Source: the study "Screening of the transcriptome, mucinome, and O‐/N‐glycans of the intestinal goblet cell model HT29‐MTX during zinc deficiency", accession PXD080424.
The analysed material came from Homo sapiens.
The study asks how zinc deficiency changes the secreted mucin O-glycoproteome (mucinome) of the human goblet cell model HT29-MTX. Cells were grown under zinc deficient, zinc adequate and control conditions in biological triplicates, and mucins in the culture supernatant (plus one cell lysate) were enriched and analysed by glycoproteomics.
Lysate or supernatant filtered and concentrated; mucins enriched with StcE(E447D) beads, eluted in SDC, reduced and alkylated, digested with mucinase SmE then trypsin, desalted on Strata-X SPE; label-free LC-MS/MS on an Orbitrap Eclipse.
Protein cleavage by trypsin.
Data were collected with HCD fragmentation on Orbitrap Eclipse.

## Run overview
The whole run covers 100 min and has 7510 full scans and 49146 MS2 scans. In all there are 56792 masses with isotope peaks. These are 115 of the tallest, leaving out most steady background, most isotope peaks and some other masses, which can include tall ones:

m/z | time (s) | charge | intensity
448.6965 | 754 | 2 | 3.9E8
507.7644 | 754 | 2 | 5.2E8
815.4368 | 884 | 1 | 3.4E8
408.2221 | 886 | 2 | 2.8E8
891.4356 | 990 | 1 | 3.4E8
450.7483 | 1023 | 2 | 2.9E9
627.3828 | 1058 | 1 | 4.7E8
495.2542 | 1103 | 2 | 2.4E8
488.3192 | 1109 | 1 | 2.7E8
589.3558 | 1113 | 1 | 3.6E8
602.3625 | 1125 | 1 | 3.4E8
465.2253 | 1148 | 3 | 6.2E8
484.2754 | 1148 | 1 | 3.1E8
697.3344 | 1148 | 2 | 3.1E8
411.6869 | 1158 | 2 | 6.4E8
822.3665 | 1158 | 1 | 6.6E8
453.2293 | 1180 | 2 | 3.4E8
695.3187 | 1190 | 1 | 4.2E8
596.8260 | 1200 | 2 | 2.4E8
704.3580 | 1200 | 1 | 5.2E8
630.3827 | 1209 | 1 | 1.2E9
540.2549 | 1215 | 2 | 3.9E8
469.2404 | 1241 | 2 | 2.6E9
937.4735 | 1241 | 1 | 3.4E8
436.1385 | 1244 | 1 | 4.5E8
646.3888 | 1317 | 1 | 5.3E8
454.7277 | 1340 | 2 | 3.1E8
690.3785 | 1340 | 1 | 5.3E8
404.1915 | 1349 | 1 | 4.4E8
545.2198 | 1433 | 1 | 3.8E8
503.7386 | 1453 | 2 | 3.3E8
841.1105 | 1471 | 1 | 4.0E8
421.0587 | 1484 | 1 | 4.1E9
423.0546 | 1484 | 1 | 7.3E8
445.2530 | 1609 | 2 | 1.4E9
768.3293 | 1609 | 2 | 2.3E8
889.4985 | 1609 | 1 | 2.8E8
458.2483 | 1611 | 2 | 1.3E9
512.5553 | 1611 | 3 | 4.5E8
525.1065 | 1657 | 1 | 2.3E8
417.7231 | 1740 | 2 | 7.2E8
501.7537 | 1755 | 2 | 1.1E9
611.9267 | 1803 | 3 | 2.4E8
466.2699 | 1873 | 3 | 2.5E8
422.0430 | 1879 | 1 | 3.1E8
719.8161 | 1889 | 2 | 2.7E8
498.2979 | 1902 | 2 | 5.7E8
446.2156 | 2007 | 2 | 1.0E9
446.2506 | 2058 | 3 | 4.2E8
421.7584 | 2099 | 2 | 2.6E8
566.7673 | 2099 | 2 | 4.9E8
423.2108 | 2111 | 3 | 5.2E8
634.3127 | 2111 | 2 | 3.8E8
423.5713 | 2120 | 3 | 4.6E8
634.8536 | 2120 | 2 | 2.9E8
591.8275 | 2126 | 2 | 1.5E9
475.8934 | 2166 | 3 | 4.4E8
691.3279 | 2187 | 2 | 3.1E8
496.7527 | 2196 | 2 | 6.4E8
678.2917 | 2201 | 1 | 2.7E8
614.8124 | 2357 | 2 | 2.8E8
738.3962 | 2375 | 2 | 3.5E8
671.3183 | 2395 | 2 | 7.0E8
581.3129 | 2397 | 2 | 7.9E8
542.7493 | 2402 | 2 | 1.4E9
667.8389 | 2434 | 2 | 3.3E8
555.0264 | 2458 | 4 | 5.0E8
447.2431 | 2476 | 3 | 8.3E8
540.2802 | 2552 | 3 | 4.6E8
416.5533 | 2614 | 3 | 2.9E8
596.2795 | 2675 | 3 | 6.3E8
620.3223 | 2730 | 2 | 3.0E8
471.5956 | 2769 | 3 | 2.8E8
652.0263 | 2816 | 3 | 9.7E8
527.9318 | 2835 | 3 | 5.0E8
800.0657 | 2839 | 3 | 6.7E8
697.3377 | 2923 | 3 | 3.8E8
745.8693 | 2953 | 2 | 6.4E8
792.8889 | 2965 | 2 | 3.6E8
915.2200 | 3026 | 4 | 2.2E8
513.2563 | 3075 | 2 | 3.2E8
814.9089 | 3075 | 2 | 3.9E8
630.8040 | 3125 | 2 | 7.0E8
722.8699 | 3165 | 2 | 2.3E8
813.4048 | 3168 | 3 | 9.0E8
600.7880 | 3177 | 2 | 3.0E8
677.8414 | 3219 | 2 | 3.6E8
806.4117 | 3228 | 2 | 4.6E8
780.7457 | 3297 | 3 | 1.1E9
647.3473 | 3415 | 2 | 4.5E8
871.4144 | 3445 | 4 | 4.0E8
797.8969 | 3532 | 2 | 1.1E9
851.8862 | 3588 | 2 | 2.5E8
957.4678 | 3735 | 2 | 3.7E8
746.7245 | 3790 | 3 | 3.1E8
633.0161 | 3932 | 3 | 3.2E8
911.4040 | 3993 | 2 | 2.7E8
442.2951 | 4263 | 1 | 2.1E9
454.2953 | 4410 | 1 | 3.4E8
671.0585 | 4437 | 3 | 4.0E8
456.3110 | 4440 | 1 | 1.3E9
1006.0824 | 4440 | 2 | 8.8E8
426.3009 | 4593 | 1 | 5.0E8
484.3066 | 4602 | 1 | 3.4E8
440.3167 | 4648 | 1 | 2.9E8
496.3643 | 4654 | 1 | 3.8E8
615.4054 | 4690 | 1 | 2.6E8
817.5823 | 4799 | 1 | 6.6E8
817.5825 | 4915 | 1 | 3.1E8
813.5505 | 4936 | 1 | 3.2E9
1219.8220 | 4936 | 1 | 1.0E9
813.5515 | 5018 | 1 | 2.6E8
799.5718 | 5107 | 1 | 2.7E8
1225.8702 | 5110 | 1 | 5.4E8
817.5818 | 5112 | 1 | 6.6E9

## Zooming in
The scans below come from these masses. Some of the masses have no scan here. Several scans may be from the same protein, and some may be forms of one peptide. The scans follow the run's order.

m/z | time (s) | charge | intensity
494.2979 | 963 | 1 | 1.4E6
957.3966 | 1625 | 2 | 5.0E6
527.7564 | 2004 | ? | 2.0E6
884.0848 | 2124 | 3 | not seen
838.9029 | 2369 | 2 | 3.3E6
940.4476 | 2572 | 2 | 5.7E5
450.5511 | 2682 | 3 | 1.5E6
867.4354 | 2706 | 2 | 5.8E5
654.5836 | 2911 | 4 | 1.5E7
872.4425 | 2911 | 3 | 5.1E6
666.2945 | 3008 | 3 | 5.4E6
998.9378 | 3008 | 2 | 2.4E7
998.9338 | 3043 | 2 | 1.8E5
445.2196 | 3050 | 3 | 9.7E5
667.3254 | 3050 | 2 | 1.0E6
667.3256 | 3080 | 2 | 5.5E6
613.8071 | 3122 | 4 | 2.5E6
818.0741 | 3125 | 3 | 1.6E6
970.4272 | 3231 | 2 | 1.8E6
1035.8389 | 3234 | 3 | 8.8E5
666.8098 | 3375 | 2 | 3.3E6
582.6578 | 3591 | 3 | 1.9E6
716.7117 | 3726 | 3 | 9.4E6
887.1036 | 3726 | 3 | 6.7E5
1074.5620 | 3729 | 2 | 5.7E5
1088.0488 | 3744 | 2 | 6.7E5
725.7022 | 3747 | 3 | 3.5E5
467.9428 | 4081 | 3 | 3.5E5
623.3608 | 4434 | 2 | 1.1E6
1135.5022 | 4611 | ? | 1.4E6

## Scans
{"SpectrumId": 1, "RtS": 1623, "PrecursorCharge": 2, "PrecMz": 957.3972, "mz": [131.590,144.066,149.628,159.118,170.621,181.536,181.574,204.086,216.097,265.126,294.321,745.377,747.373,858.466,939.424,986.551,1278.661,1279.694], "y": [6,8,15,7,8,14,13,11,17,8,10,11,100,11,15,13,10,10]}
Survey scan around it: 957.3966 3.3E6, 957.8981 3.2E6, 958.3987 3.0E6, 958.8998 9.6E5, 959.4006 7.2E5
Fragment matches: -
Likeliest peptide: unassigned

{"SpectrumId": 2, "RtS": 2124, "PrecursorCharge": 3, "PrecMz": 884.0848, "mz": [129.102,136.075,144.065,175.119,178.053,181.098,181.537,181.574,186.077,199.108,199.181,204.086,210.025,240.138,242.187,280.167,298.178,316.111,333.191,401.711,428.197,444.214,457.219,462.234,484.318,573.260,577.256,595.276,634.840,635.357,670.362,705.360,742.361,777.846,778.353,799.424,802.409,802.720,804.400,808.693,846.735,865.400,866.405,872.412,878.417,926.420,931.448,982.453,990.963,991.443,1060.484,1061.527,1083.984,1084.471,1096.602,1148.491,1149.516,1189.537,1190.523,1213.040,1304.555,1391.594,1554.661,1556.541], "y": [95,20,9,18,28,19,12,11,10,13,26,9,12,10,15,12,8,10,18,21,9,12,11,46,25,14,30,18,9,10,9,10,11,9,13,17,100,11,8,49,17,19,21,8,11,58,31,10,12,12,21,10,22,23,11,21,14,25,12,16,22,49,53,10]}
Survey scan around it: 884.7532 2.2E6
Fragment matches:
y1 +R 175.119
y3 +SA 333.191
y4 +E 462.234
y5 +D 577.256
y6 +K 705.360
y7 +P 802.409
y7++ 401.711
y8 +E 931.448
y9 +E 1060.484
y10 +E 1189.537
y10++ 595.276
y11 +D 1304.555
y12 +S 1391.594
y13 +Y 1554.661
y13++ 777.846
y16++ +PTV 926.420
y19++ +GEE 1083.984
y20++ +E 1148.491
y21+++ +K 808.693
b4 484.318
b7 +GEE 799.424
b10 +PTV 1096.602
y4-H2O 444.214
y8-H2O++ 457.219
a2 199.181
parent-NH3+++ 878.417
internal PT-H2O 181.098
internal PT 199.108
internal LK 242.187
internal PTV-H2O 280.167
internal PTV 298.178
Y immonium 136.075
y13++ 13C 778.353
Likeliest peptide: LLKEGEEPTVYSDEEEPKDESAR
Confidence in the match: confident
From: Membrane-associated progesterone receptor component 1 (PGRMC1, O00264)

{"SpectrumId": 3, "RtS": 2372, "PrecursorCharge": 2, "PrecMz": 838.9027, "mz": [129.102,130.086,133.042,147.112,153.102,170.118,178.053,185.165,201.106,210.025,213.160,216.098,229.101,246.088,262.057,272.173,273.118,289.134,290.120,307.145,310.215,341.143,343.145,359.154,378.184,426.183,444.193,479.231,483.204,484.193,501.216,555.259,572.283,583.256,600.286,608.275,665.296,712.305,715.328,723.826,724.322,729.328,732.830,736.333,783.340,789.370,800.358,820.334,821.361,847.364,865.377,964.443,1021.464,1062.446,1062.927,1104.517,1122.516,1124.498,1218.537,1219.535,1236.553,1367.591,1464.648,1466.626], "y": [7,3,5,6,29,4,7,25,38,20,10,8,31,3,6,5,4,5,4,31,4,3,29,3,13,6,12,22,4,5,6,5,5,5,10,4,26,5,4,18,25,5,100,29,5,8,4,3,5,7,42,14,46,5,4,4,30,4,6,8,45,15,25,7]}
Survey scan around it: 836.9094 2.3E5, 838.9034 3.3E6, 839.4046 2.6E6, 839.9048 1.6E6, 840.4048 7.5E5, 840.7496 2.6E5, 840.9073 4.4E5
Fragment matches:
y1 +K 147.112
y2 +C[Carbamidomethyl] 307.145
y3 +A 378.184
y4 +T 479.231
y5 +E 608.275
y6 +G 665.296
y7 +A 736.333
y8 +E 865.377
y9 +V 964.443
y10 +G 1021.464
y11 +T 1122.516
y12 +N 1236.553
y13 +M 1367.591
y14 +P 1464.648
y14++ 732.830
y15++ +L 789.370
b2 +VL 213.160
b3 +P 310.215
y1-H2O 129.102
y1-NH3 130.086
y2-H2O 289.134
y2-NH3 290.120
y8-H2O 847.364
y11-H2O 1104.517
y12-H2O 1218.537
y12-NH3 1219.535
y14-H2O++ 723.826
y14-NH3++ 724.322
a2 185.165
internal PM-CO 201.106
internal NT 216.098
internal PM 229.101
internal NTG 273.118
internal PMN 343.145
internal PMNT 444.193
internal PMNTG 501.216
internal PMNTGV 600.286
C(cam) immonium 133.042
Likeliest peptide: VLPMNTGVEAGETAC[Carbamidomethyl]K
Confidence in the match: confident
From: Ornithine aminotransferase, mitochondrial (OAT, P04181)

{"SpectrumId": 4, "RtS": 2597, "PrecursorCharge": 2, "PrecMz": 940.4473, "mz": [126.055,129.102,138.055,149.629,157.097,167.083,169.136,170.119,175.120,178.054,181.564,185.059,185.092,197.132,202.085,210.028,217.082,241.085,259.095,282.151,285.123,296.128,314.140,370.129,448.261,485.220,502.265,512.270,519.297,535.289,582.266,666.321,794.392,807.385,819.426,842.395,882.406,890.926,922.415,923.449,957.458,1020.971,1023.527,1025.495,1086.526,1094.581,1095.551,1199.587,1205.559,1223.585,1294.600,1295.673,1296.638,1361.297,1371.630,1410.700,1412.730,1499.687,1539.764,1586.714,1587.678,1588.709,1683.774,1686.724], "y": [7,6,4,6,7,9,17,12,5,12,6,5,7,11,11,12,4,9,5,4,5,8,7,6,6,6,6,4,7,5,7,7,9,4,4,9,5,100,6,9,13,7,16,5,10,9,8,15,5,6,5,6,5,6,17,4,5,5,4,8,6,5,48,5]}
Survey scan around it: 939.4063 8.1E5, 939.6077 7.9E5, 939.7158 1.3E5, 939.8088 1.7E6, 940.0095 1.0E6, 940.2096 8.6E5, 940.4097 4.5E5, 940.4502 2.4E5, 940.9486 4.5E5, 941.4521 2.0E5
Fragment matches:
y1 +R 175.120
y4 +TTA 448.261
y5 +S 535.289
y6 +M 666.321
y8 +YQ 957.458
y10 +LE 1199.587
y12 +GD 1371.630
y13 +Q 1499.687
y14 +S 1586.714
y15 +P 1683.774
y15++ 842.395
y16++ +P 890.926
b2 +VP 197.132
b8 794.392
b9 +E 923.449
b10 +Y 1086.526
y16-NH3++ 882.406
a2 169.136
internal PS-CO 157.097
internal PS-H2O 167.083
internal PS 185.092
Likeliest peptide: VPPSQGDLEYQMSTTAR
Confidence in the match: confident
From: Junction plakoglobin (JUP, P14923)

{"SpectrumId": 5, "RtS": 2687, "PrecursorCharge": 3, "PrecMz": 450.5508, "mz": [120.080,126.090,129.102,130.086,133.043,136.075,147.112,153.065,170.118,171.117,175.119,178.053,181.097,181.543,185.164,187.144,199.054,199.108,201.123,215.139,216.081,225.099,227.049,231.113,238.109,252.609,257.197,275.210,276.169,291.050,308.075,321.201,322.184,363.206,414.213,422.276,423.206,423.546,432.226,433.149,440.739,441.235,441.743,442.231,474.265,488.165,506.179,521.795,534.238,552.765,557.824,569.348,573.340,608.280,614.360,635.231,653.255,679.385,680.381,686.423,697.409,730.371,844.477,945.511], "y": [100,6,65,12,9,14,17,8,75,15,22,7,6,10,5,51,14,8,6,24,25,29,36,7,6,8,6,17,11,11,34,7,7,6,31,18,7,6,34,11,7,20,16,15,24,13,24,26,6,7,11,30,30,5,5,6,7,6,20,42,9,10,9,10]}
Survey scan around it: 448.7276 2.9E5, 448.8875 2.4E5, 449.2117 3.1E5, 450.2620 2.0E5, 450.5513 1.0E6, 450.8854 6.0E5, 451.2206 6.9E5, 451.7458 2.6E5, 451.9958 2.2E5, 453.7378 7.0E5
Fragment matches:
y1 +K 147.112
y2 +K 275.210
y3 +F 422.276
y4 +F 569.348
y5 +Q 697.409
y6 +F 844.477
y7 +T 945.511
y8++ +P 521.795
b2 +C[Carbamidomethyl]M[Oxidation] 308.075
b4 +PT 506.179
b5 +F 653.255
y1-H2O 129.102
y1-NH3 130.086
y2-H2O 257.197
y5-NH3 680.381
b4-H2O 488.165
b5-H2O 635.231
a1 133.043
internal FQF 423.206
F immonium 120.080
Likeliest peptide: C[Carbamidomethyl]M[Oxidation]PTFQFFKK
Confidence in the match: confident
From: Thioredoxin (TXN, P10599)

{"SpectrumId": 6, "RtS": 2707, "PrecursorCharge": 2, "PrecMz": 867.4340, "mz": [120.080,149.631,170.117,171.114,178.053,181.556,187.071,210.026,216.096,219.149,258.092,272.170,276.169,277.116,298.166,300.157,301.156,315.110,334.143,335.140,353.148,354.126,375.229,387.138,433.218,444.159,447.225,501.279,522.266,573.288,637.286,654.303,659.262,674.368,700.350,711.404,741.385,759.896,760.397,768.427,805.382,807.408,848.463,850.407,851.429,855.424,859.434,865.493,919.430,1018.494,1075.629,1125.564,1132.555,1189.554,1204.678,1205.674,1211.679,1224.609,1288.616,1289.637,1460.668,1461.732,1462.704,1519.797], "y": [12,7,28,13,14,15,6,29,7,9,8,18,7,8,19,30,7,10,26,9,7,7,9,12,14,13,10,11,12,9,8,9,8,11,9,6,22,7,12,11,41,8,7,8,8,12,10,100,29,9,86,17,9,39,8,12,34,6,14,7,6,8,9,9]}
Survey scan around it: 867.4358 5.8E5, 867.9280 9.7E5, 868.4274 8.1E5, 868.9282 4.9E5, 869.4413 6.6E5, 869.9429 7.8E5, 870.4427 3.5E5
Fragment matches:
y2 +PR 272.170
y4 +TQ 501.279
y6 +PL 711.404
y7 +G 768.427
y8 +P 865.493
y10 +PL 1075.629
y11 +E 1204.678
y13 +PC[Carbamidomethyl] 1461.732
y14++ +G 759.896
b2 +SQ 216.096
b14 1462.704
y8-NH3 848.463
b4-NH3 353.148
internal GPC[Carbamidomethyl] 315.110
y14++ 13C 760.397
y11 13C 1205.674
Likeliest peptide: SQGPC[Carbamidomethyl]EPLPGPLTQPR
Confidence in the match: confident
From: Protein transport protein Sec16A (SEC16A, O15027)

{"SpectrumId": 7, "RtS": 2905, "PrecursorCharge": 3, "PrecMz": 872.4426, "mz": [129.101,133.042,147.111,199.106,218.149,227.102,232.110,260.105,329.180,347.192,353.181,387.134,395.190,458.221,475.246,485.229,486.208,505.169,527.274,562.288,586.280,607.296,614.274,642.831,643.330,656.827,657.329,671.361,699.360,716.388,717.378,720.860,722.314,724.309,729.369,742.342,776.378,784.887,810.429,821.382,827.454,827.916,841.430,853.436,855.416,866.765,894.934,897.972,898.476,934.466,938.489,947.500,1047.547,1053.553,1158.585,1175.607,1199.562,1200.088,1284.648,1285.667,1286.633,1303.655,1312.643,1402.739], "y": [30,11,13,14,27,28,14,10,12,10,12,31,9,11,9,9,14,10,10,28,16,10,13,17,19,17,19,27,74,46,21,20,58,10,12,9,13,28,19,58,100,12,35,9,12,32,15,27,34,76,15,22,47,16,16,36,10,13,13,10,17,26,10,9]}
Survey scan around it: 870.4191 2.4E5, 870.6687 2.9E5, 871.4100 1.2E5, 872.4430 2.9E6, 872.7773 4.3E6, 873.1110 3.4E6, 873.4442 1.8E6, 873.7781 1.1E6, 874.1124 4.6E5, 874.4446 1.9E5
Fragment matches:
y1 +K 147.111
y2 +A 218.149
y3 +E 347.192
y4 +Q 475.246
y5 +S 562.288
y6 +C[Carbamidomethyl] 722.314
y7 +V 821.382
y8 +L 934.466
y9 +L 1047.547
y10 +Q 1175.607
y11 +Q 1303.655
y12 +V 1402.739
y15++ +PEC[Carbamidomethyl] 894.934
b4 485.229
b5 +T 586.280
b6 +L 699.360
b7 +K 827.454
b9 +PE 1053.553
b9++ 527.274
b10++ +C[Carbamidomethyl] 607.296
b11 +V 1312.643
b11++ 656.827
b12++ +Q 720.860
b13++ +Q 784.887
b14++ +L 841.430
b15++ +L 897.972
b16++ +V 947.500
y1-H2O 129.101
y3-H2O 329.180
y4-NH3 458.221
y10-NH3 1158.585
y11-H2O 1285.667
y11-NH3 1286.633
y11-H2O++ 643.330
b7-NH3 810.429
b13-NH3++ 776.378
b16-H2O++ 938.489
a6 671.361
a11 1284.648
parent-NH3+++ 866.765
internal PE-CO 199.106
internal PE 227.102
internal C[Carbamidomethyl]V-CO 232.110
internal C[Carbamidomethyl]V 260.105
internal PEC[Carbamidomethyl] 387.134
internal C[Carbamidomethyl]SQE 505.169
C(cam) immonium 133.042
b11++ 13C 657.329
b15++ 13C 898.476
Likeliest peptide: RPAC[Carbamidomethyl]TLKPEC[Carbamidomethyl]VQQLLVC[Carbamidomethyl]SQEAK
Confidence in the match: confident
From: Cytidine deaminase (CDA, P32320)

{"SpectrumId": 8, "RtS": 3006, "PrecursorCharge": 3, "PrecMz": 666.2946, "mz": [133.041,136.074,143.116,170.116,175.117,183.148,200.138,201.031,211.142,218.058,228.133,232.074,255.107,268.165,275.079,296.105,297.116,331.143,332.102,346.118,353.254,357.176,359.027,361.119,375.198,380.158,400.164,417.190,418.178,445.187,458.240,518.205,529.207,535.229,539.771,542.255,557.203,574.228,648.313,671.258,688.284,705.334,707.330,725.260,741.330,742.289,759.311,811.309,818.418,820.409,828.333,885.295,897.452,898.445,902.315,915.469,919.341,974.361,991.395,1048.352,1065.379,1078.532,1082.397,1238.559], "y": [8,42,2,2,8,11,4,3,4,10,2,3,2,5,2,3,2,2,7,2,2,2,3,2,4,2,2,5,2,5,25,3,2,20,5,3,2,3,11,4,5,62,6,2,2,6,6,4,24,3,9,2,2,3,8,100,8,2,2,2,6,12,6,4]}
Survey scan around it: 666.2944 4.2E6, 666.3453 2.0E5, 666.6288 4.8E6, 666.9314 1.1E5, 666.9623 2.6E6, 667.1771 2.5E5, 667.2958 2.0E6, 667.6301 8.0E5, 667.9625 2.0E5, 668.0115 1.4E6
Fragment matches:
y1 +R 175.117
y3 +AE 375.198
y4 +C[Carbamidomethyl] 535.229
y5 +I 648.313
y6 +G 705.334
y7 +L 818.418
y8 +P 915.469
y8++ 458.240
y9 +Y 1078.532
y9++ 539.771
y10 +C[Carbamidomethyl] 1238.559
b2 +GC[Carbamidomethyl] 218.058
b3 +N 332.102
b4 +I 445.187
b5 +E 574.228
b7 +NA 759.311
b8 +C[Carbamidomethyl] 919.341
b9 +Y 1082.397
y4-NH3 518.205
y8-H2O 897.452
y8-NH3 898.445
b5-NH3 557.203
b7-NH3 742.289
b8-NH3 902.315
b9-NH3 1065.379
a4 417.190
internal PL-CO 183.148
internal NI-CO 200.138
internal PL 211.142
internal NI 228.133
internal AC[Carbamidomethyl] 232.074
internal PLG 268.165
internal C[Carbamidomethyl]N 275.079
internal GIC[Carbamidomethyl] 331.143
internal NAC[Carbamidomethyl] 346.118
internal NIE 357.176
internal C[Carbamidomethyl]AE 361.119
C(cam) immonium 133.041
Y immonium 136.074
Likeliest peptide: GC[Carbamidomethyl]NIENAC[Carbamidomethyl]YPLGIC[Carbamidomethyl]AER
Confidence in the match: confident
From: Cytidine deaminase (CDA, P32320)

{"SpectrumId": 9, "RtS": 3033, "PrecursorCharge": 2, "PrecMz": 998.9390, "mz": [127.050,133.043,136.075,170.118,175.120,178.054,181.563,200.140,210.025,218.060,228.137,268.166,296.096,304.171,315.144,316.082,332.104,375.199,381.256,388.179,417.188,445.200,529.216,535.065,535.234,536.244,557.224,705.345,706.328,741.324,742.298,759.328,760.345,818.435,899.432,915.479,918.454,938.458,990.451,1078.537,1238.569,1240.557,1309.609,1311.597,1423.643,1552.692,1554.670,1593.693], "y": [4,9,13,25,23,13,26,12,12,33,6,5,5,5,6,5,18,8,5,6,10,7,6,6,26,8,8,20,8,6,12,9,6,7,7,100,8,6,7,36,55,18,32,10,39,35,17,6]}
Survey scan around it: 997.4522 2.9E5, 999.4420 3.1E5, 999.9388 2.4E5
The same neutral mass as scan 8, at another charge and at about the same time. Recurring here: scan 8's y1, y3, y4, y6, y7, y8, y9 and y10.
Fragment matches:
y1 +R 175.120
y3 +AE 375.199
y4 +C[Carbamidomethyl] 535.234
y6 +GI 705.345
y7 +L 818.435
y8 +P 915.479
y9 +Y 1078.537
y10 +C[Carbamidomethyl] 1238.569
y11 +A 1309.609
y12 +N 1423.643
y13 +E 1552.692
b2 +GC[Carbamidomethyl] 218.060
b3 +N 332.104
internal NI-CO 200.140
internal NI 228.137
internal PLG 268.166
C(cam) immonium 133.043
Y immonium 136.075
Likeliest peptide: GC[Carbamidomethyl]NIENAC[Carbamidomethyl]YPLGIC[Carbamidomethyl]AER
Confidence in the match: confident
From: Cytidine deaminase (CDA, P32320)

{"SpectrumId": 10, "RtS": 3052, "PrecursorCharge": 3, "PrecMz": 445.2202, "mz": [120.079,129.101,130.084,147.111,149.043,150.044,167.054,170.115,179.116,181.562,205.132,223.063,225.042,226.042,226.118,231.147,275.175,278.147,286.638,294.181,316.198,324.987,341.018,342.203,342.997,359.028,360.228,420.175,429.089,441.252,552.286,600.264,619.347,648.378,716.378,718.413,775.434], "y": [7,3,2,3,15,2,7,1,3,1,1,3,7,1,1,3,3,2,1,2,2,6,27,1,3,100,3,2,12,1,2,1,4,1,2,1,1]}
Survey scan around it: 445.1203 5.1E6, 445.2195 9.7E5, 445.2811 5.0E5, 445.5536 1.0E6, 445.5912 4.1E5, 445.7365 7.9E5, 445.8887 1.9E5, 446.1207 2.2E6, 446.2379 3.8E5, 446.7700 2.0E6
Fragment matches:
y1 +K 147.111
y2 +F 294.181
y3 +F 441.252
y5 +FQ 716.378
b3 +KC[Carbamidomethyl]M 420.175
y1-NH3 130.084
y4-NH3 552.286
b5-H2O 600.264
F immonium 120.079
Likeliest peptide: KC[Carbamidomethyl]MPTFQFFK
Confidence in the match: fairly confident
From: Thioredoxin (TXN, P10599)

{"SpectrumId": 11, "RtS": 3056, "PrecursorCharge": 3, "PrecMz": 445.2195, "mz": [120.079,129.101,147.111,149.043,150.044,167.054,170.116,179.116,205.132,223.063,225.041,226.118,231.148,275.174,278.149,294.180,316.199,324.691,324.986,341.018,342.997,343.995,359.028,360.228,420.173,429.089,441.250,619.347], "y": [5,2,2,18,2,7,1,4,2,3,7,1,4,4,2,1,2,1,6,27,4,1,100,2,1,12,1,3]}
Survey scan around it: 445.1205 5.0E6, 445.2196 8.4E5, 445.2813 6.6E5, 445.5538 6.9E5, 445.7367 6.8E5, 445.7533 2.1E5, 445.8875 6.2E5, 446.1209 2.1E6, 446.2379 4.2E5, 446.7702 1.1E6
Same precursor as scan 10 and at about the same time. Recurring here: scan 10's b3, y1, y2 and y3.
Fragment matches:
y1 +K 147.111
y2 +F 294.180
y3 +F 441.250
b3 +KC[Carbamidomethyl]M 420.173
y1-H2O 129.101
F immonium 120.079
Likeliest peptide: KC[Carbamidomethyl]MPTFQFFK
Confidence in the match: leaning
From: Thioredoxin (TXN, P10599), if the peptide is right

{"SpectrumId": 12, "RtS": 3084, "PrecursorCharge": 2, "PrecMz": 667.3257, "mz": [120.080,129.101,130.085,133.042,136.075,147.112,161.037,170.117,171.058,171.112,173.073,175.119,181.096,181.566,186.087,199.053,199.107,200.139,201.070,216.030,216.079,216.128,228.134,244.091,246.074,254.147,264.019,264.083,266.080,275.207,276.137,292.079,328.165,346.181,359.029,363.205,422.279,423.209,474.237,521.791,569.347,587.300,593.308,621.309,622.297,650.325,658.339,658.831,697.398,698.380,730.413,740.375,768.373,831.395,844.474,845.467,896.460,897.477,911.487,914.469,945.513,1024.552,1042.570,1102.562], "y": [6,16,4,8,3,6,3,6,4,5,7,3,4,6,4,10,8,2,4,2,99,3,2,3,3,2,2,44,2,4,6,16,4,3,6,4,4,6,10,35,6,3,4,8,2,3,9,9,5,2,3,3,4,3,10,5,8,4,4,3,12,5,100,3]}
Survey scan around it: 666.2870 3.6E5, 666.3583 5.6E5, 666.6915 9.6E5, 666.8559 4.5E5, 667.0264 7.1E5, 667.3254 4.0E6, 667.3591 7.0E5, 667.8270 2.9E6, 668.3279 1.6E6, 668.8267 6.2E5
Compared with scan 5, this peptide measures about 15.99 Da lighter. The peaks in common include that scan's y1, y2, y3, y4, y5, y6, y7 and y8++. Moved by the same mass: that scan's b2 to 292.079.
Fragment matches:
y1 +K 147.112
y2 +K 275.207
y3 +F 422.279
y4 +F 569.347
y5 +Q 697.398
y6 +F 844.474
y7 +T 945.513
y8 +P 1042.570
y8++ 521.791
y9++ +M 587.300
b2 +C[Carbamidomethyl]M 292.079
y1-H2O 129.101
y1-NH3 130.085
y8-H2O 1024.552
a1 133.042
a2 264.083
internal PT-CO 171.112
internal PT-H2O 181.096
internal PT 199.107
internal PTFQ 474.237
internal PTFQFF 768.373
F immonium 120.080
Likeliest peptide: C[Carbamidomethyl]MPTFQFFKK
Confidence in the match: confident
From: Thioredoxin (TXN, P10599)

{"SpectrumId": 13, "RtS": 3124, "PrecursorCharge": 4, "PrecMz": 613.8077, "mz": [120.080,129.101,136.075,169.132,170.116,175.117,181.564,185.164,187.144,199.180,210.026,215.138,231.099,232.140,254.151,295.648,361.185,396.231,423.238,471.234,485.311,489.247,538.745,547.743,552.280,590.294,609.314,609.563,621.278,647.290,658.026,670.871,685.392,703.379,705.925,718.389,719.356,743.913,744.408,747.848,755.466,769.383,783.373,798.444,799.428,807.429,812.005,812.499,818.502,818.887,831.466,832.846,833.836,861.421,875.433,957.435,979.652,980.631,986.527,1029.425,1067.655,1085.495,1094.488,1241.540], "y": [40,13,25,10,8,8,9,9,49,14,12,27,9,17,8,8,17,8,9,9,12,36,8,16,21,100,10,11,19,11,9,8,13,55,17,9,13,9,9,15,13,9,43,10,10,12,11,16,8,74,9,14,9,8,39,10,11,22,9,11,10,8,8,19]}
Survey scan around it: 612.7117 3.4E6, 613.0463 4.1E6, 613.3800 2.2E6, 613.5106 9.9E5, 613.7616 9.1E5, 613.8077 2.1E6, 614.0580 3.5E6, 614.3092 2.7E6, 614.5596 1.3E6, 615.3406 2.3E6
Fragment matches:
y1 +R 175.117
y2 +G 232.140
y3 +E 361.185
y4 +Q 489.247
y5 +T 590.294
y5++ 295.648
y6 +L 703.379
b8 957.435
b9 +H 1094.488
b9++ 547.743
b10 +F 1241.540
b10++ 621.278
b13++ +PVG 747.848
b14++ +A 783.373
b15++ +A 818.887
b16++ +L 875.433
y4-H2O 471.234
y7-H2O 798.444
y7-NH3 799.428
y13-H2O++ 670.871
b9-H2O++ 538.745
parent-H2O++++ 609.314
parent-NH3++++ 609.563
internal LT-CO 187.144
internal LT 215.138
internal PVG 254.151
F immonium 120.080
Y immonium 136.075
Likeliest peptide: KSAYC[Carbamidomethyl]PYSHFPVGAALLTQEGR
Confidence in the match: confident
From: Cytidine deaminase (CDA, P32320)

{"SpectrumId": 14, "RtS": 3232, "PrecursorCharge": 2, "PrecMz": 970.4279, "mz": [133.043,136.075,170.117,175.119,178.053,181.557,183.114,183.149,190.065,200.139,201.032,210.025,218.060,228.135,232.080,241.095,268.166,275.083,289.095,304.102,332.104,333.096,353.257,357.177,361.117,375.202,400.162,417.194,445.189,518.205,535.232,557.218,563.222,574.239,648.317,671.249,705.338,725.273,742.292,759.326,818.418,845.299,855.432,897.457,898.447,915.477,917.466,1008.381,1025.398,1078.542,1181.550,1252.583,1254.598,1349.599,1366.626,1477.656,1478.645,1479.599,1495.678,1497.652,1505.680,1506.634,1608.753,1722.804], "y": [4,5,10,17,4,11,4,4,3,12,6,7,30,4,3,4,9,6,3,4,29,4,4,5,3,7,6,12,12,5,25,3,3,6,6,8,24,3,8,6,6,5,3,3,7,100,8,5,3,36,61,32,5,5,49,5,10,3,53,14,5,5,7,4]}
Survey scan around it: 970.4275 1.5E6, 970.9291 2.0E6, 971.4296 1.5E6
Compared with scan 8, the neutral mass is about 57.02 Da lighter. The peaks in common include scan 8's y1, y3, y4, y5, y6, y7, y8 and y9. Moved by the same mass: that scan's b3 to 275.083 (b2 here), b9 to 1025.398 (b8 here).
Fragment matches:
y1 +R 175.119
y3 +AE 375.202
y4 +C[Carbamidomethyl] 535.232
y5 +I 648.317
y6 +G 705.338
y7 +L 818.418
y8 +P 915.477
y9 +Y 1078.542
b2 +C[Carbamidomethyl]N 275.083
b8 1025.398
y4-NH3 518.205
y8-H2O 897.457
y8-NH3 898.447
b7-NH3 845.299
a1 133.043
internal PLG 268.166
internal NIE 357.177
internal C[Carbamidomethyl]AE 361.117
Y immonium 136.075
Likeliest peptide: C[Carbamidomethyl]NIENAC[Carbamidomethyl]YPLGIC[Carbamidomethyl]AER
Confidence in the match: confident
From: Cytidine deaminase (CDA, P32320)

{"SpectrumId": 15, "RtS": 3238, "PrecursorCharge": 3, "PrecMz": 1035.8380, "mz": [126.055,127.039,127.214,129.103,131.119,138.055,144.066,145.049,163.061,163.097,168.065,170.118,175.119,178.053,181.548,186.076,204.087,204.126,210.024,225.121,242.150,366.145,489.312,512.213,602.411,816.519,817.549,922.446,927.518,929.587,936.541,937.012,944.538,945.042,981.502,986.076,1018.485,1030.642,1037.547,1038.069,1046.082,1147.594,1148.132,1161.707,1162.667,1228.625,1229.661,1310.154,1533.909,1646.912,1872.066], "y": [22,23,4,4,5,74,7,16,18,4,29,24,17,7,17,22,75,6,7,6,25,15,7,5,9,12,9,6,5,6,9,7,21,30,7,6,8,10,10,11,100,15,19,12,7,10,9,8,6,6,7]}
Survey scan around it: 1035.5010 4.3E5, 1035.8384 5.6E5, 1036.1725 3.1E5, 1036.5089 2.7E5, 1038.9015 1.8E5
Fragment matches:
y1 +R 175.119
y4 +SVK 489.312
y7 +TLL 816.519
y9 +TL 1030.642
y10 +M 1161.707
y15 1646.912
b2 +LQ 242.150
b2-NH3 225.121
HexNAc fragment 138.055
HexNAc fragment 144.066
HexNAc-2H2O 168.065
HexNAc-H2O 186.076
HexNAc 204.087
HexHexNAc 366.145
Y0++ 944.538
Y1++ 1046.082
Y3++ 1228.625
Y0++ 13C 945.042
Likeliest peptide: LQLSNGN[Glycan:HexNAc2Hex5]MTLTLLSVKR as its M+1 isotope
Confidence in the match: fairly confident
From: Cell adhesion molecule CEACAM6 (CEACAM6, P40199)

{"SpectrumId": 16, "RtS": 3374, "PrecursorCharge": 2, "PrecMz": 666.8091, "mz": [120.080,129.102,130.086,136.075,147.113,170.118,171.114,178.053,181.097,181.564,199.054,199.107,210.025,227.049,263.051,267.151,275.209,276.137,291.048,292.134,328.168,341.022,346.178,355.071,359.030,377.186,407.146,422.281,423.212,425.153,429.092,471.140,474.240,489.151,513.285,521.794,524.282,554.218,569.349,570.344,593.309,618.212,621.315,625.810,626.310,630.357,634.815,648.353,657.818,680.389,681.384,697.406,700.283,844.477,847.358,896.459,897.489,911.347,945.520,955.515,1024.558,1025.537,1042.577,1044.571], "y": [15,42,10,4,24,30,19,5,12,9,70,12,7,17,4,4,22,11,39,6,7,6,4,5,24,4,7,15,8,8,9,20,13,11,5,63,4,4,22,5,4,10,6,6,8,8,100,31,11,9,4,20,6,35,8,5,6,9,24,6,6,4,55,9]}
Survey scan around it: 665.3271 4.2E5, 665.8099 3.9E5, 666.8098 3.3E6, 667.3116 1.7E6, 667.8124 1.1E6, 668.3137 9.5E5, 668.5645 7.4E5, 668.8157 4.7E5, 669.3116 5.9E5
Relative to scan 5, the neutral mass is about 17.03 Da lighter. Shared peaks include that scan's y1, y2, y3, y4, y5, y6, y7 and y8++. Moved by the same mass: that scan's b2 to 291.048, b4 to 489.151.
Fragment matches:
y1 +K 147.113
y2 +K 275.209
y3 +F 422.281
y4 +F 569.349
y5 +Q 697.406
y6 +F 844.477
y7 +T 945.520
y8 +P 1042.577
y8++ 521.794
b2 +C[Pyro-carbamidomethyl]M[Oxidation] 291.048
b4 +PT 489.151
b7 +FQF 911.347
y1-H2O 129.102
y1-NH3 130.086
y5-NH3 680.389
y8-H2O 1024.558
y8-NH3 1025.537
y8-NH3++ 513.285
b2-CH4SO 227.049
b4-CH4SO 425.153
b4-H2O 471.140
b5-H2O 618.212
b6-CH4SO 700.283
a2 263.051
parent-CH4SO++ 634.815
internal PT-CO 171.114
internal PT-H2O 181.097
internal PT 199.107
internal FQ 276.137
internal PTF-H2O 328.168
internal PTF 346.178
internal TFQ 377.186
internal PTFQ 474.240
F immonium 120.080
Likeliest peptide: C[Pyro-carbamidomethyl]M[Oxidation]PTFQFFKK
Confidence in the match: fairly confident
From: Thioredoxin (TXN, P10599)

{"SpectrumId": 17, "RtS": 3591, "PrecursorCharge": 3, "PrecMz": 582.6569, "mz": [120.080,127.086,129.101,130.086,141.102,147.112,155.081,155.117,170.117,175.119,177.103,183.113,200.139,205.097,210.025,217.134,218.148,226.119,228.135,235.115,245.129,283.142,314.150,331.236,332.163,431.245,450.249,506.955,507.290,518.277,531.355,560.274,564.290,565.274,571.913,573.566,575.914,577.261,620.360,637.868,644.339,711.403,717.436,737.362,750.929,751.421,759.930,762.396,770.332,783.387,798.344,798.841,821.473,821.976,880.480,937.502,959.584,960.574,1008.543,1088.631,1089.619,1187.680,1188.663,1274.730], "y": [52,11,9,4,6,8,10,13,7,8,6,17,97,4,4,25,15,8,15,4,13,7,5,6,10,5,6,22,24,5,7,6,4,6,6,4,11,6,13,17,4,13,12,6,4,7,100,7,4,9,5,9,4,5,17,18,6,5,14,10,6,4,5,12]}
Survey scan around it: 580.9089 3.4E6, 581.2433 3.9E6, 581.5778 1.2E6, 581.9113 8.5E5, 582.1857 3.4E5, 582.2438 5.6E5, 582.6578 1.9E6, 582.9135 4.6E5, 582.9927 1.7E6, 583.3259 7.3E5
Fragment matches:
y1 +K 147.112
y2 +A 218.148
y3 +L 331.236
y5 +SL 531.355
y6 +W 717.436
y8 +NK 959.584
y9 +E 1088.631
y10 +V 1187.680
y11 +S 1274.730
y11++ 637.868
y12++ +F 711.403
y13++ +P 759.930
y13+++ 506.955
b2 +NL 228.135
y1-NH3 130.086
y13-H2O++ 750.929
y13-NH3++ 751.421
a2 200.139
internal PF-CO 217.134
internal PF 245.129
internal PFS-H2O 314.150
internal PFS 332.163
internal PFSVE 560.274
F immonium 120.080
y13+++ 13C 507.290
Likeliest peptide: NLPFSVENKWSLLAK
Confidence in the match: confident
From: Cytochrome c oxidase subunit 7C, mitochondrial (COX7C, P15954)

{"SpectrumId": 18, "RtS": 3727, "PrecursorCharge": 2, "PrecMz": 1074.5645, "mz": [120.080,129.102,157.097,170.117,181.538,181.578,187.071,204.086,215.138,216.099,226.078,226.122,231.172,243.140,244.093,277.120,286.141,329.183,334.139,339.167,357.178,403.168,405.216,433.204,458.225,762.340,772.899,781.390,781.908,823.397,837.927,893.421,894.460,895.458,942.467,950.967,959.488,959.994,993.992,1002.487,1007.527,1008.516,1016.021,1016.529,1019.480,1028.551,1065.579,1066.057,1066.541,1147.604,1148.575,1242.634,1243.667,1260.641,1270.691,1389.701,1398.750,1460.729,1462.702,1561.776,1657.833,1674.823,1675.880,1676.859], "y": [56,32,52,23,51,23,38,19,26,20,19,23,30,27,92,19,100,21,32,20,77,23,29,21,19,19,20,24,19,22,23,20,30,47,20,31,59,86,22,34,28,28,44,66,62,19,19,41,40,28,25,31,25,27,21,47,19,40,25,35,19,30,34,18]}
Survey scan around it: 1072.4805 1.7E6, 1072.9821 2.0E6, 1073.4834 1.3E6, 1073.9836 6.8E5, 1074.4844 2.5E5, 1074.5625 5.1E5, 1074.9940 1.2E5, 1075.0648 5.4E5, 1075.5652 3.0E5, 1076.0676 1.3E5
Fragment matches:
y2 +LV 231.172
b2 +VG 157.097
b3 +E 286.141
b4 +F 433.204
b8 762.340
b10 +KE 1019.480
b12 +KL 1260.641
b13 +E 1389.701
b14 +A 1460.729
b15 +T 1561.776
b15++ 781.390
b16++ +I 837.927
b18++ +NE 959.488
b19++ +L 1016.021
y19-NH3++ 1016.529
b12-H2O 1242.634
b16-NH3 1657.833
b18-NH3++ 950.967
b19-NH3++ 1007.527
a2 129.102
a4 405.216
parent-H2O++ 1065.579
parent-NH3++ 1066.057
internal GE 187.071
internal TI 215.138
internal SGA 216.099
internal NE 244.093
internal EF 277.120
internal TIN 329.183
internal GEF 334.139
internal INE-H2O 339.167
internal INE 357.178
internal TINE 458.225
F immonium 120.080
b18++ 13C 959.994
Likeliest peptide: VGEFSGANKEKLEATINELV
Confidence in the match: confident
From: Thioredoxin (TXN, P10599)

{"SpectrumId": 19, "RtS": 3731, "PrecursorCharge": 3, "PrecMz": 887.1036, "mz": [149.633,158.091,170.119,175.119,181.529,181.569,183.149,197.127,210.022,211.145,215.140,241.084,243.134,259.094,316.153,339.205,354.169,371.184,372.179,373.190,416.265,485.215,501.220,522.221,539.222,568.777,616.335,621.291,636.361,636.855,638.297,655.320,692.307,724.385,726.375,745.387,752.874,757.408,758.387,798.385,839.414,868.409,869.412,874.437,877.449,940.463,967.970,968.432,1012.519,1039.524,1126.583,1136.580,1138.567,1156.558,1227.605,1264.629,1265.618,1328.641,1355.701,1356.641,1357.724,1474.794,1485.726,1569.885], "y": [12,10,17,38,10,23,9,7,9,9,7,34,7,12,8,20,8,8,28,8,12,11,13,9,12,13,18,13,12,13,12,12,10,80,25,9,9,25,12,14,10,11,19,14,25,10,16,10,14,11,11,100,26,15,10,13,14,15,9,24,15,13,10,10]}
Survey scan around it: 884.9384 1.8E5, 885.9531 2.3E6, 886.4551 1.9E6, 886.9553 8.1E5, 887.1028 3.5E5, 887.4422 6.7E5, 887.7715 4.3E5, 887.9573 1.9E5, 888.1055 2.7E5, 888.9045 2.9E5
Fragment matches:
y1 +R 175.119
y6 724.385
y7 +D 839.414
y8 +T 940.463
y9 +V 1039.524
y10 +P 1136.580
y11 +Q 1264.629
y13 +PL 1474.794
b5 485.215
b7 +AV 655.320
b6-NH3 539.222
b7-NH3 638.297
a2 158.091
internal VTD 316.153
internal PLQ 339.205
Likeliest peptide: ANNNAAVAPTTC[Carbamidomethyl]PLQPVTDPFAFSR
Confidence in the match: fairly confident
From: Protein transport protein Sec16A (SEC16A, O15027)

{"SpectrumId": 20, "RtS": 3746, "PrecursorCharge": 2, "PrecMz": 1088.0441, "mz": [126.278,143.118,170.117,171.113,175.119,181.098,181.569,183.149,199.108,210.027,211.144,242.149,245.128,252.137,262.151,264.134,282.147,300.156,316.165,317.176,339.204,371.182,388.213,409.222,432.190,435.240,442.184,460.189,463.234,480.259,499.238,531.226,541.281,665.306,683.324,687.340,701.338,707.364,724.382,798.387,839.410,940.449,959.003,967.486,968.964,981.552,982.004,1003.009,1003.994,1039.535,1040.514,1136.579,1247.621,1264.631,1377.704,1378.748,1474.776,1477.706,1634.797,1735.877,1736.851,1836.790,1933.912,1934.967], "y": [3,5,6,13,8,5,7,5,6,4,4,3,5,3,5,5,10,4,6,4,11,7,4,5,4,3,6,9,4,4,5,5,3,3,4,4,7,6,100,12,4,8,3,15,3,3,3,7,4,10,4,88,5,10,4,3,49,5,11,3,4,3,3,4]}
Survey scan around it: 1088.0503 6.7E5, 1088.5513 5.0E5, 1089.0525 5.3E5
Relative to scan 19, this peptide measures about 484.22 Da lighter. Shared peaks include scan 19's y1, y6, y7, y8, y11 and y13.
Fragment matches:
y1 +R 175.119
y2 +S 262.151
y3 +F 409.222
y4 +A 480.259
y6 +PF 724.382
y7 +D 839.410
y8 +T 940.449
y11 +QPV 1264.631
y12 +L 1377.704
y13 +P 1474.776
y14 +C[Carbamidomethyl] 1634.797
y15 +T 1735.877
y17 +PT 1933.912
y17++ 967.486
y18++ +A 1003.009
b2 +AV 171.113
b3 +A 242.149
b4 +P 339.204
b7 +TTC[Carbamidomethyl] 701.338
b8 +P 798.387
b10 +LQ 1039.535
b11 +P 1136.579
y2-NH3 245.128
y4-NH3 463.234
y6-NH3 707.364
y11-NH3 1247.621
b7-H2O 683.324
a2 143.118
internal PT-H2O 181.098
internal PL-CO 183.149
internal PT 199.108
internal PL 211.144
internal PTT-H2O 282.147
internal PTT 300.156
internal PFA 316.165
internal PTTC[Carbamidomethyl] 460.189
internal C[Carbamidomethyl]PLQ 499.238
Likeliest peptide: AVAPTTC[Carbamidomethyl]PLQPVTDPFAFSR
Confidence in the match: fairly confident
From: Protein transport protein Sec16A (SEC16A, O15027)

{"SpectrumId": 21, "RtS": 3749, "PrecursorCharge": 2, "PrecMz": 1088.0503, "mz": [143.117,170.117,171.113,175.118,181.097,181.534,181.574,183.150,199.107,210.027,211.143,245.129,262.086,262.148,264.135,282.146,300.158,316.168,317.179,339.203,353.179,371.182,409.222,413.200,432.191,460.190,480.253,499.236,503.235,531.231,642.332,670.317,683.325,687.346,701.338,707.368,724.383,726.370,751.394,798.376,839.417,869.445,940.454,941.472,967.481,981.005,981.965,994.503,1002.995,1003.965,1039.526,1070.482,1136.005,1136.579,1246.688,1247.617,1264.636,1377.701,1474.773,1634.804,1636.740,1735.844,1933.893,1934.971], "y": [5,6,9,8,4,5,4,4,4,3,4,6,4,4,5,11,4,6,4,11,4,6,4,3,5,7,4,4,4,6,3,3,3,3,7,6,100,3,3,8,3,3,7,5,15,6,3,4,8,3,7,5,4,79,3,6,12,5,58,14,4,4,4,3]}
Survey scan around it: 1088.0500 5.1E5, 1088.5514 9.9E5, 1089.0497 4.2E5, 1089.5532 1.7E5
Same precursor as scan 20 and at about the same time. The peaks in common include that scan's y8, y11, y12, y13, y14, y15, y17++ and y18++.
Fragment matches:
y1 +R 175.118
y2 +S 262.148
y3 +F 409.222
y4 +A 480.253
y6 +PF 724.383
y7 +D 839.417
y8 +T 940.454
y11 +QPV 1264.636
y12 +L 1377.701
y13 +P 1474.773
y14 +C[Carbamidomethyl] 1634.804
y15 +T 1735.844
y17++ +PT 967.481
y18++ +A 1002.995
b2 +AV 171.113
b4 +AP 339.203
b7 +TTC[Carbamidomethyl] 701.338
b8 +P 798.376
b10 +LQ 1039.526
b11 +P 1136.579
y2-NH3 245.129
y11-NH3 1247.617
y18-NH3++ 994.503
b7-H2O 683.325
a2 143.117
internal PT-H2O 181.097
internal PL-CO 183.150
internal PT 199.107
internal PL 211.143
internal TC[Carbamidomethyl] 262.086
internal PTT-H2O 282.146
internal PTT 300.158
internal PFA 316.168
internal PTTC[Carbamidomethyl] 460.190
internal C[Carbamidomethyl]PLQ 499.236
Likeliest peptide: AVAPTTC[Carbamidomethyl]PLQPVTDPFAFSR
Confidence in the match: confident
From: Protein transport protein Sec16A (SEC16A, O15027)

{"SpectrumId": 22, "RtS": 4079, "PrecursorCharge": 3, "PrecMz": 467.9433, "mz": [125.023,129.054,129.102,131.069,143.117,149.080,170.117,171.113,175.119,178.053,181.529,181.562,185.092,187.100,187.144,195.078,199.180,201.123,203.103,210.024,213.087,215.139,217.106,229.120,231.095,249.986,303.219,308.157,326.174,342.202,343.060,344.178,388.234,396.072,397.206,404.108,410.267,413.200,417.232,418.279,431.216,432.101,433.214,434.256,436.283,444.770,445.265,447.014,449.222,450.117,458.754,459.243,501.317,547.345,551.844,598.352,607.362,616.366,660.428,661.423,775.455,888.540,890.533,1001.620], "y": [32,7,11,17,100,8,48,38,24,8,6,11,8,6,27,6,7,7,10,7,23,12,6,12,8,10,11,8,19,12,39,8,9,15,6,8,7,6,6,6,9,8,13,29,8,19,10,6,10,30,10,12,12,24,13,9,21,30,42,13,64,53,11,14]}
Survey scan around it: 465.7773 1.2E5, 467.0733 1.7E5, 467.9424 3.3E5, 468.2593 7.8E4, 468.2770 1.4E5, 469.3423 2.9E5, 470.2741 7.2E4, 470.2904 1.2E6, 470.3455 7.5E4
Fragment matches:
y1 +R 175.119
y2 +K 303.219
y3 +M 434.256
y4 +I 547.345
y5 +L 660.428
y6 +D 775.455
y6++ 388.234
y7 +L 888.540
y7++ 444.770
y8 +L 1001.620
y8++ 501.317
y9++ +T 551.844
y10++ +E 616.366
b2 +AV 171.113
y3-NH3 417.232
y10-H2O++ 607.362
a2 143.117
internal TL-CO 187.144
internal VE-CO 201.123
internal TL 215.139
internal VE 229.120
internal LLD 342.202
Likeliest peptide: AVETLLDLIMKR
Confidence in the match: confident
From: Ras-related protein Rab-27B (RAB27B, O00194)

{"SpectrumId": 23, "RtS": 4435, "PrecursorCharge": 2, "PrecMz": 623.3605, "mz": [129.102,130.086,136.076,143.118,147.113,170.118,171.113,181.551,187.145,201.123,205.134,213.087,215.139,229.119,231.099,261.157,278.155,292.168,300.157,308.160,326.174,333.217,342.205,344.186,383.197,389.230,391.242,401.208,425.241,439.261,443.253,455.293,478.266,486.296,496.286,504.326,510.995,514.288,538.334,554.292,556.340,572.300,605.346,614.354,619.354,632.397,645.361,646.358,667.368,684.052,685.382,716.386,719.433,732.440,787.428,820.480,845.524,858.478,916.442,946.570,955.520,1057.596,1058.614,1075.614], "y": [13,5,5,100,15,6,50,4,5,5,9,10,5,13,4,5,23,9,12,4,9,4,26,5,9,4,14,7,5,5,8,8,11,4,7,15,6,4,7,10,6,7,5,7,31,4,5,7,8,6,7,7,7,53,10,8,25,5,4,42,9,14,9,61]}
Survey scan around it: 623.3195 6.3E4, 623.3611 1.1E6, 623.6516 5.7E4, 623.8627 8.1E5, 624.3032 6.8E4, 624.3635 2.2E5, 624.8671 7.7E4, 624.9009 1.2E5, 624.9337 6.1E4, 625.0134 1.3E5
Against scan 22, this peptide measures about 156.10 Da lighter. Recurring here: that scan's b2. Moved by the same mass: scan 22's y2 to 147.113 (y1 here), y3 to 278.155 (y2 here), y4 to 391.242 (y3 here), y5 to 504.326 (y4 here), y6 to 619.354 (y5 here).
Fragment matches:
y1 +K 147.113
y2 +M 278.155
y3 +I 391.242
y4 +L 504.326
y5 +D 619.354
y6 +L 732.440
y7 +L 845.524
y8 +T 946.570
y9 +E 1075.614
b2 +AV 171.113
b3 +E 300.157
b4 +T 401.208
b5 +L 514.288
y1-H2O 129.102
y1-NH3 130.086
y9-H2O 1057.596
b4-H2O 383.197
b5-H2O 496.286
a2 143.118
a5 486.296
parent-H2O++ 614.354
internal TL-CO 187.145
internal VE-CO 201.123
internal ET-H2O 213.087
internal TL 215.139
internal VE 229.119
internal ET 231.099
internal ETL-H2O 326.174
internal LLD 342.205
internal ETL 344.186
internal VETL 443.253
internal LLDL 455.293
Likeliest peptide: AVETLLDLIMK
Confidence in the match: confident
From: Ras-related protein Rab-27B (RAB27B, O00194)

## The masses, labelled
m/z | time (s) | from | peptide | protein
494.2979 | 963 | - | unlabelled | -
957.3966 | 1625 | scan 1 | unlabelled | -
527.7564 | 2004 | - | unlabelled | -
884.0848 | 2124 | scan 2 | LLKEGEEPTVYSDEEEPKDESAR | PGRMC1
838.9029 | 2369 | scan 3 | VLPMNTGVEAGETAC[Carbamidomethyl]K | OAT
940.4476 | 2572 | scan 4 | VPPSQGDLEYQMSTTAR | JUP
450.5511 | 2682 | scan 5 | C[Carbamidomethyl]M[Oxidation]PTFQFFKK | TXN
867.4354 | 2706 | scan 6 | SQGPC[Carbamidomethyl]EPLPGPLTQPR | SEC16A
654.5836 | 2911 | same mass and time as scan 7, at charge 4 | RPAC[Carbamidomethyl]TLKPEC[Carbamidomethyl]VQQLLVC[Carbamidomethyl]SQEAK | CDA
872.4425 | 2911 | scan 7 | RPAC[Carbamidomethyl]TLKPEC[Carbamidomethyl]VQQLLVC[Carbamidomethyl]SQEAK | CDA
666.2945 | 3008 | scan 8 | GC[Carbamidomethyl]NIENAC[Carbamidomethyl]YPLGIC[Carbamidomethyl]AER | CDA
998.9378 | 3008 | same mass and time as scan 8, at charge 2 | GC[Carbamidomethyl]NIENAC[Carbamidomethyl]YPLGIC[Carbamidomethyl]AER | CDA
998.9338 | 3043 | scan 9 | GC[Carbamidomethyl]NIENAC[Carbamidomethyl]YPLGIC[Carbamidomethyl]AER | CDA
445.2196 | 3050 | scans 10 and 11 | KC[Carbamidomethyl]MPTFQFFK | TXN
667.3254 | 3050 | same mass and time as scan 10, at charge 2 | KC[Carbamidomethyl]MPTFQFFK | TXN
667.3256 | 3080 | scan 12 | C[Carbamidomethyl]MPTFQFFKK | TXN
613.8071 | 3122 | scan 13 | KSAYC[Carbamidomethyl]PYSHFPVGAALLTQEGR | CDA
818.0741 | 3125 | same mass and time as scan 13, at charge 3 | KSAYC[Carbamidomethyl]PYSHFPVGAALLTQEGR | CDA
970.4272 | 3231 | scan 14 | C[Carbamidomethyl]NIENAC[Carbamidomethyl]YPLGIC[Carbamidomethyl]AER | CDA
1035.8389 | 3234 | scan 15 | LQLSNGN[Glycan:HexNAc2Hex5]MTLTLLSVKR as its M+1 isotope | CEACAM6
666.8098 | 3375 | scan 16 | C[Pyro-carbamidomethyl]M[Oxidation]PTFQFFKK | TXN
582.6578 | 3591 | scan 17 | NLPFSVENKWSLLAK | COX7C
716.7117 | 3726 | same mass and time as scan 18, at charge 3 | VGEFSGANKEKLEATINELV | TXN
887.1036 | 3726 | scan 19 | ANNNAAVAPTTC[Carbamidomethyl]PLQPVTDPFAFSR | SEC16A
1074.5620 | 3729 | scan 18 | VGEFSGANKEKLEATINELV | TXN
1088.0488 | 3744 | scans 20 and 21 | AVAPTTC[Carbamidomethyl]PLQPVTDPFAFSR | SEC16A
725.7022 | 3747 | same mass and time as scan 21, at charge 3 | AVAPTTC[Carbamidomethyl]PLQPVTDPFAFSR | SEC16A
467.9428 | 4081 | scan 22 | AVETLLDLIMKR | RAB27B
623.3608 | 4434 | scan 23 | AVETLLDLIMK | RAB27B
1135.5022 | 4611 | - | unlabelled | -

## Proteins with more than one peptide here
- Scans 5, 10, 12, 16 and 18: 3 peptides of Thioredoxin (TXN, P10599). These scans cover residues 72-82 and 86-105 of its 105 residues. Scan 11 may belong here too.
- Scans 6, 19, 20 and 21: 3 peptides of Protein transport protein Sec16A (SEC16A, O15027). These scans cover residues 35-59 and 103-118 of its 2357 residues.
- Scans 7, 8, 9, 13 and 14: 4 peptides of Cytidine deaminase (CDA, P32320). These scans cover residues 5-48 and 52-68 of its 146 residues.
- Scans 22 and 23: 2 peptides of Ras-related protein Rab-27B (RAB27B, O00194). These scans cover residues 173-184 of its 218 residues.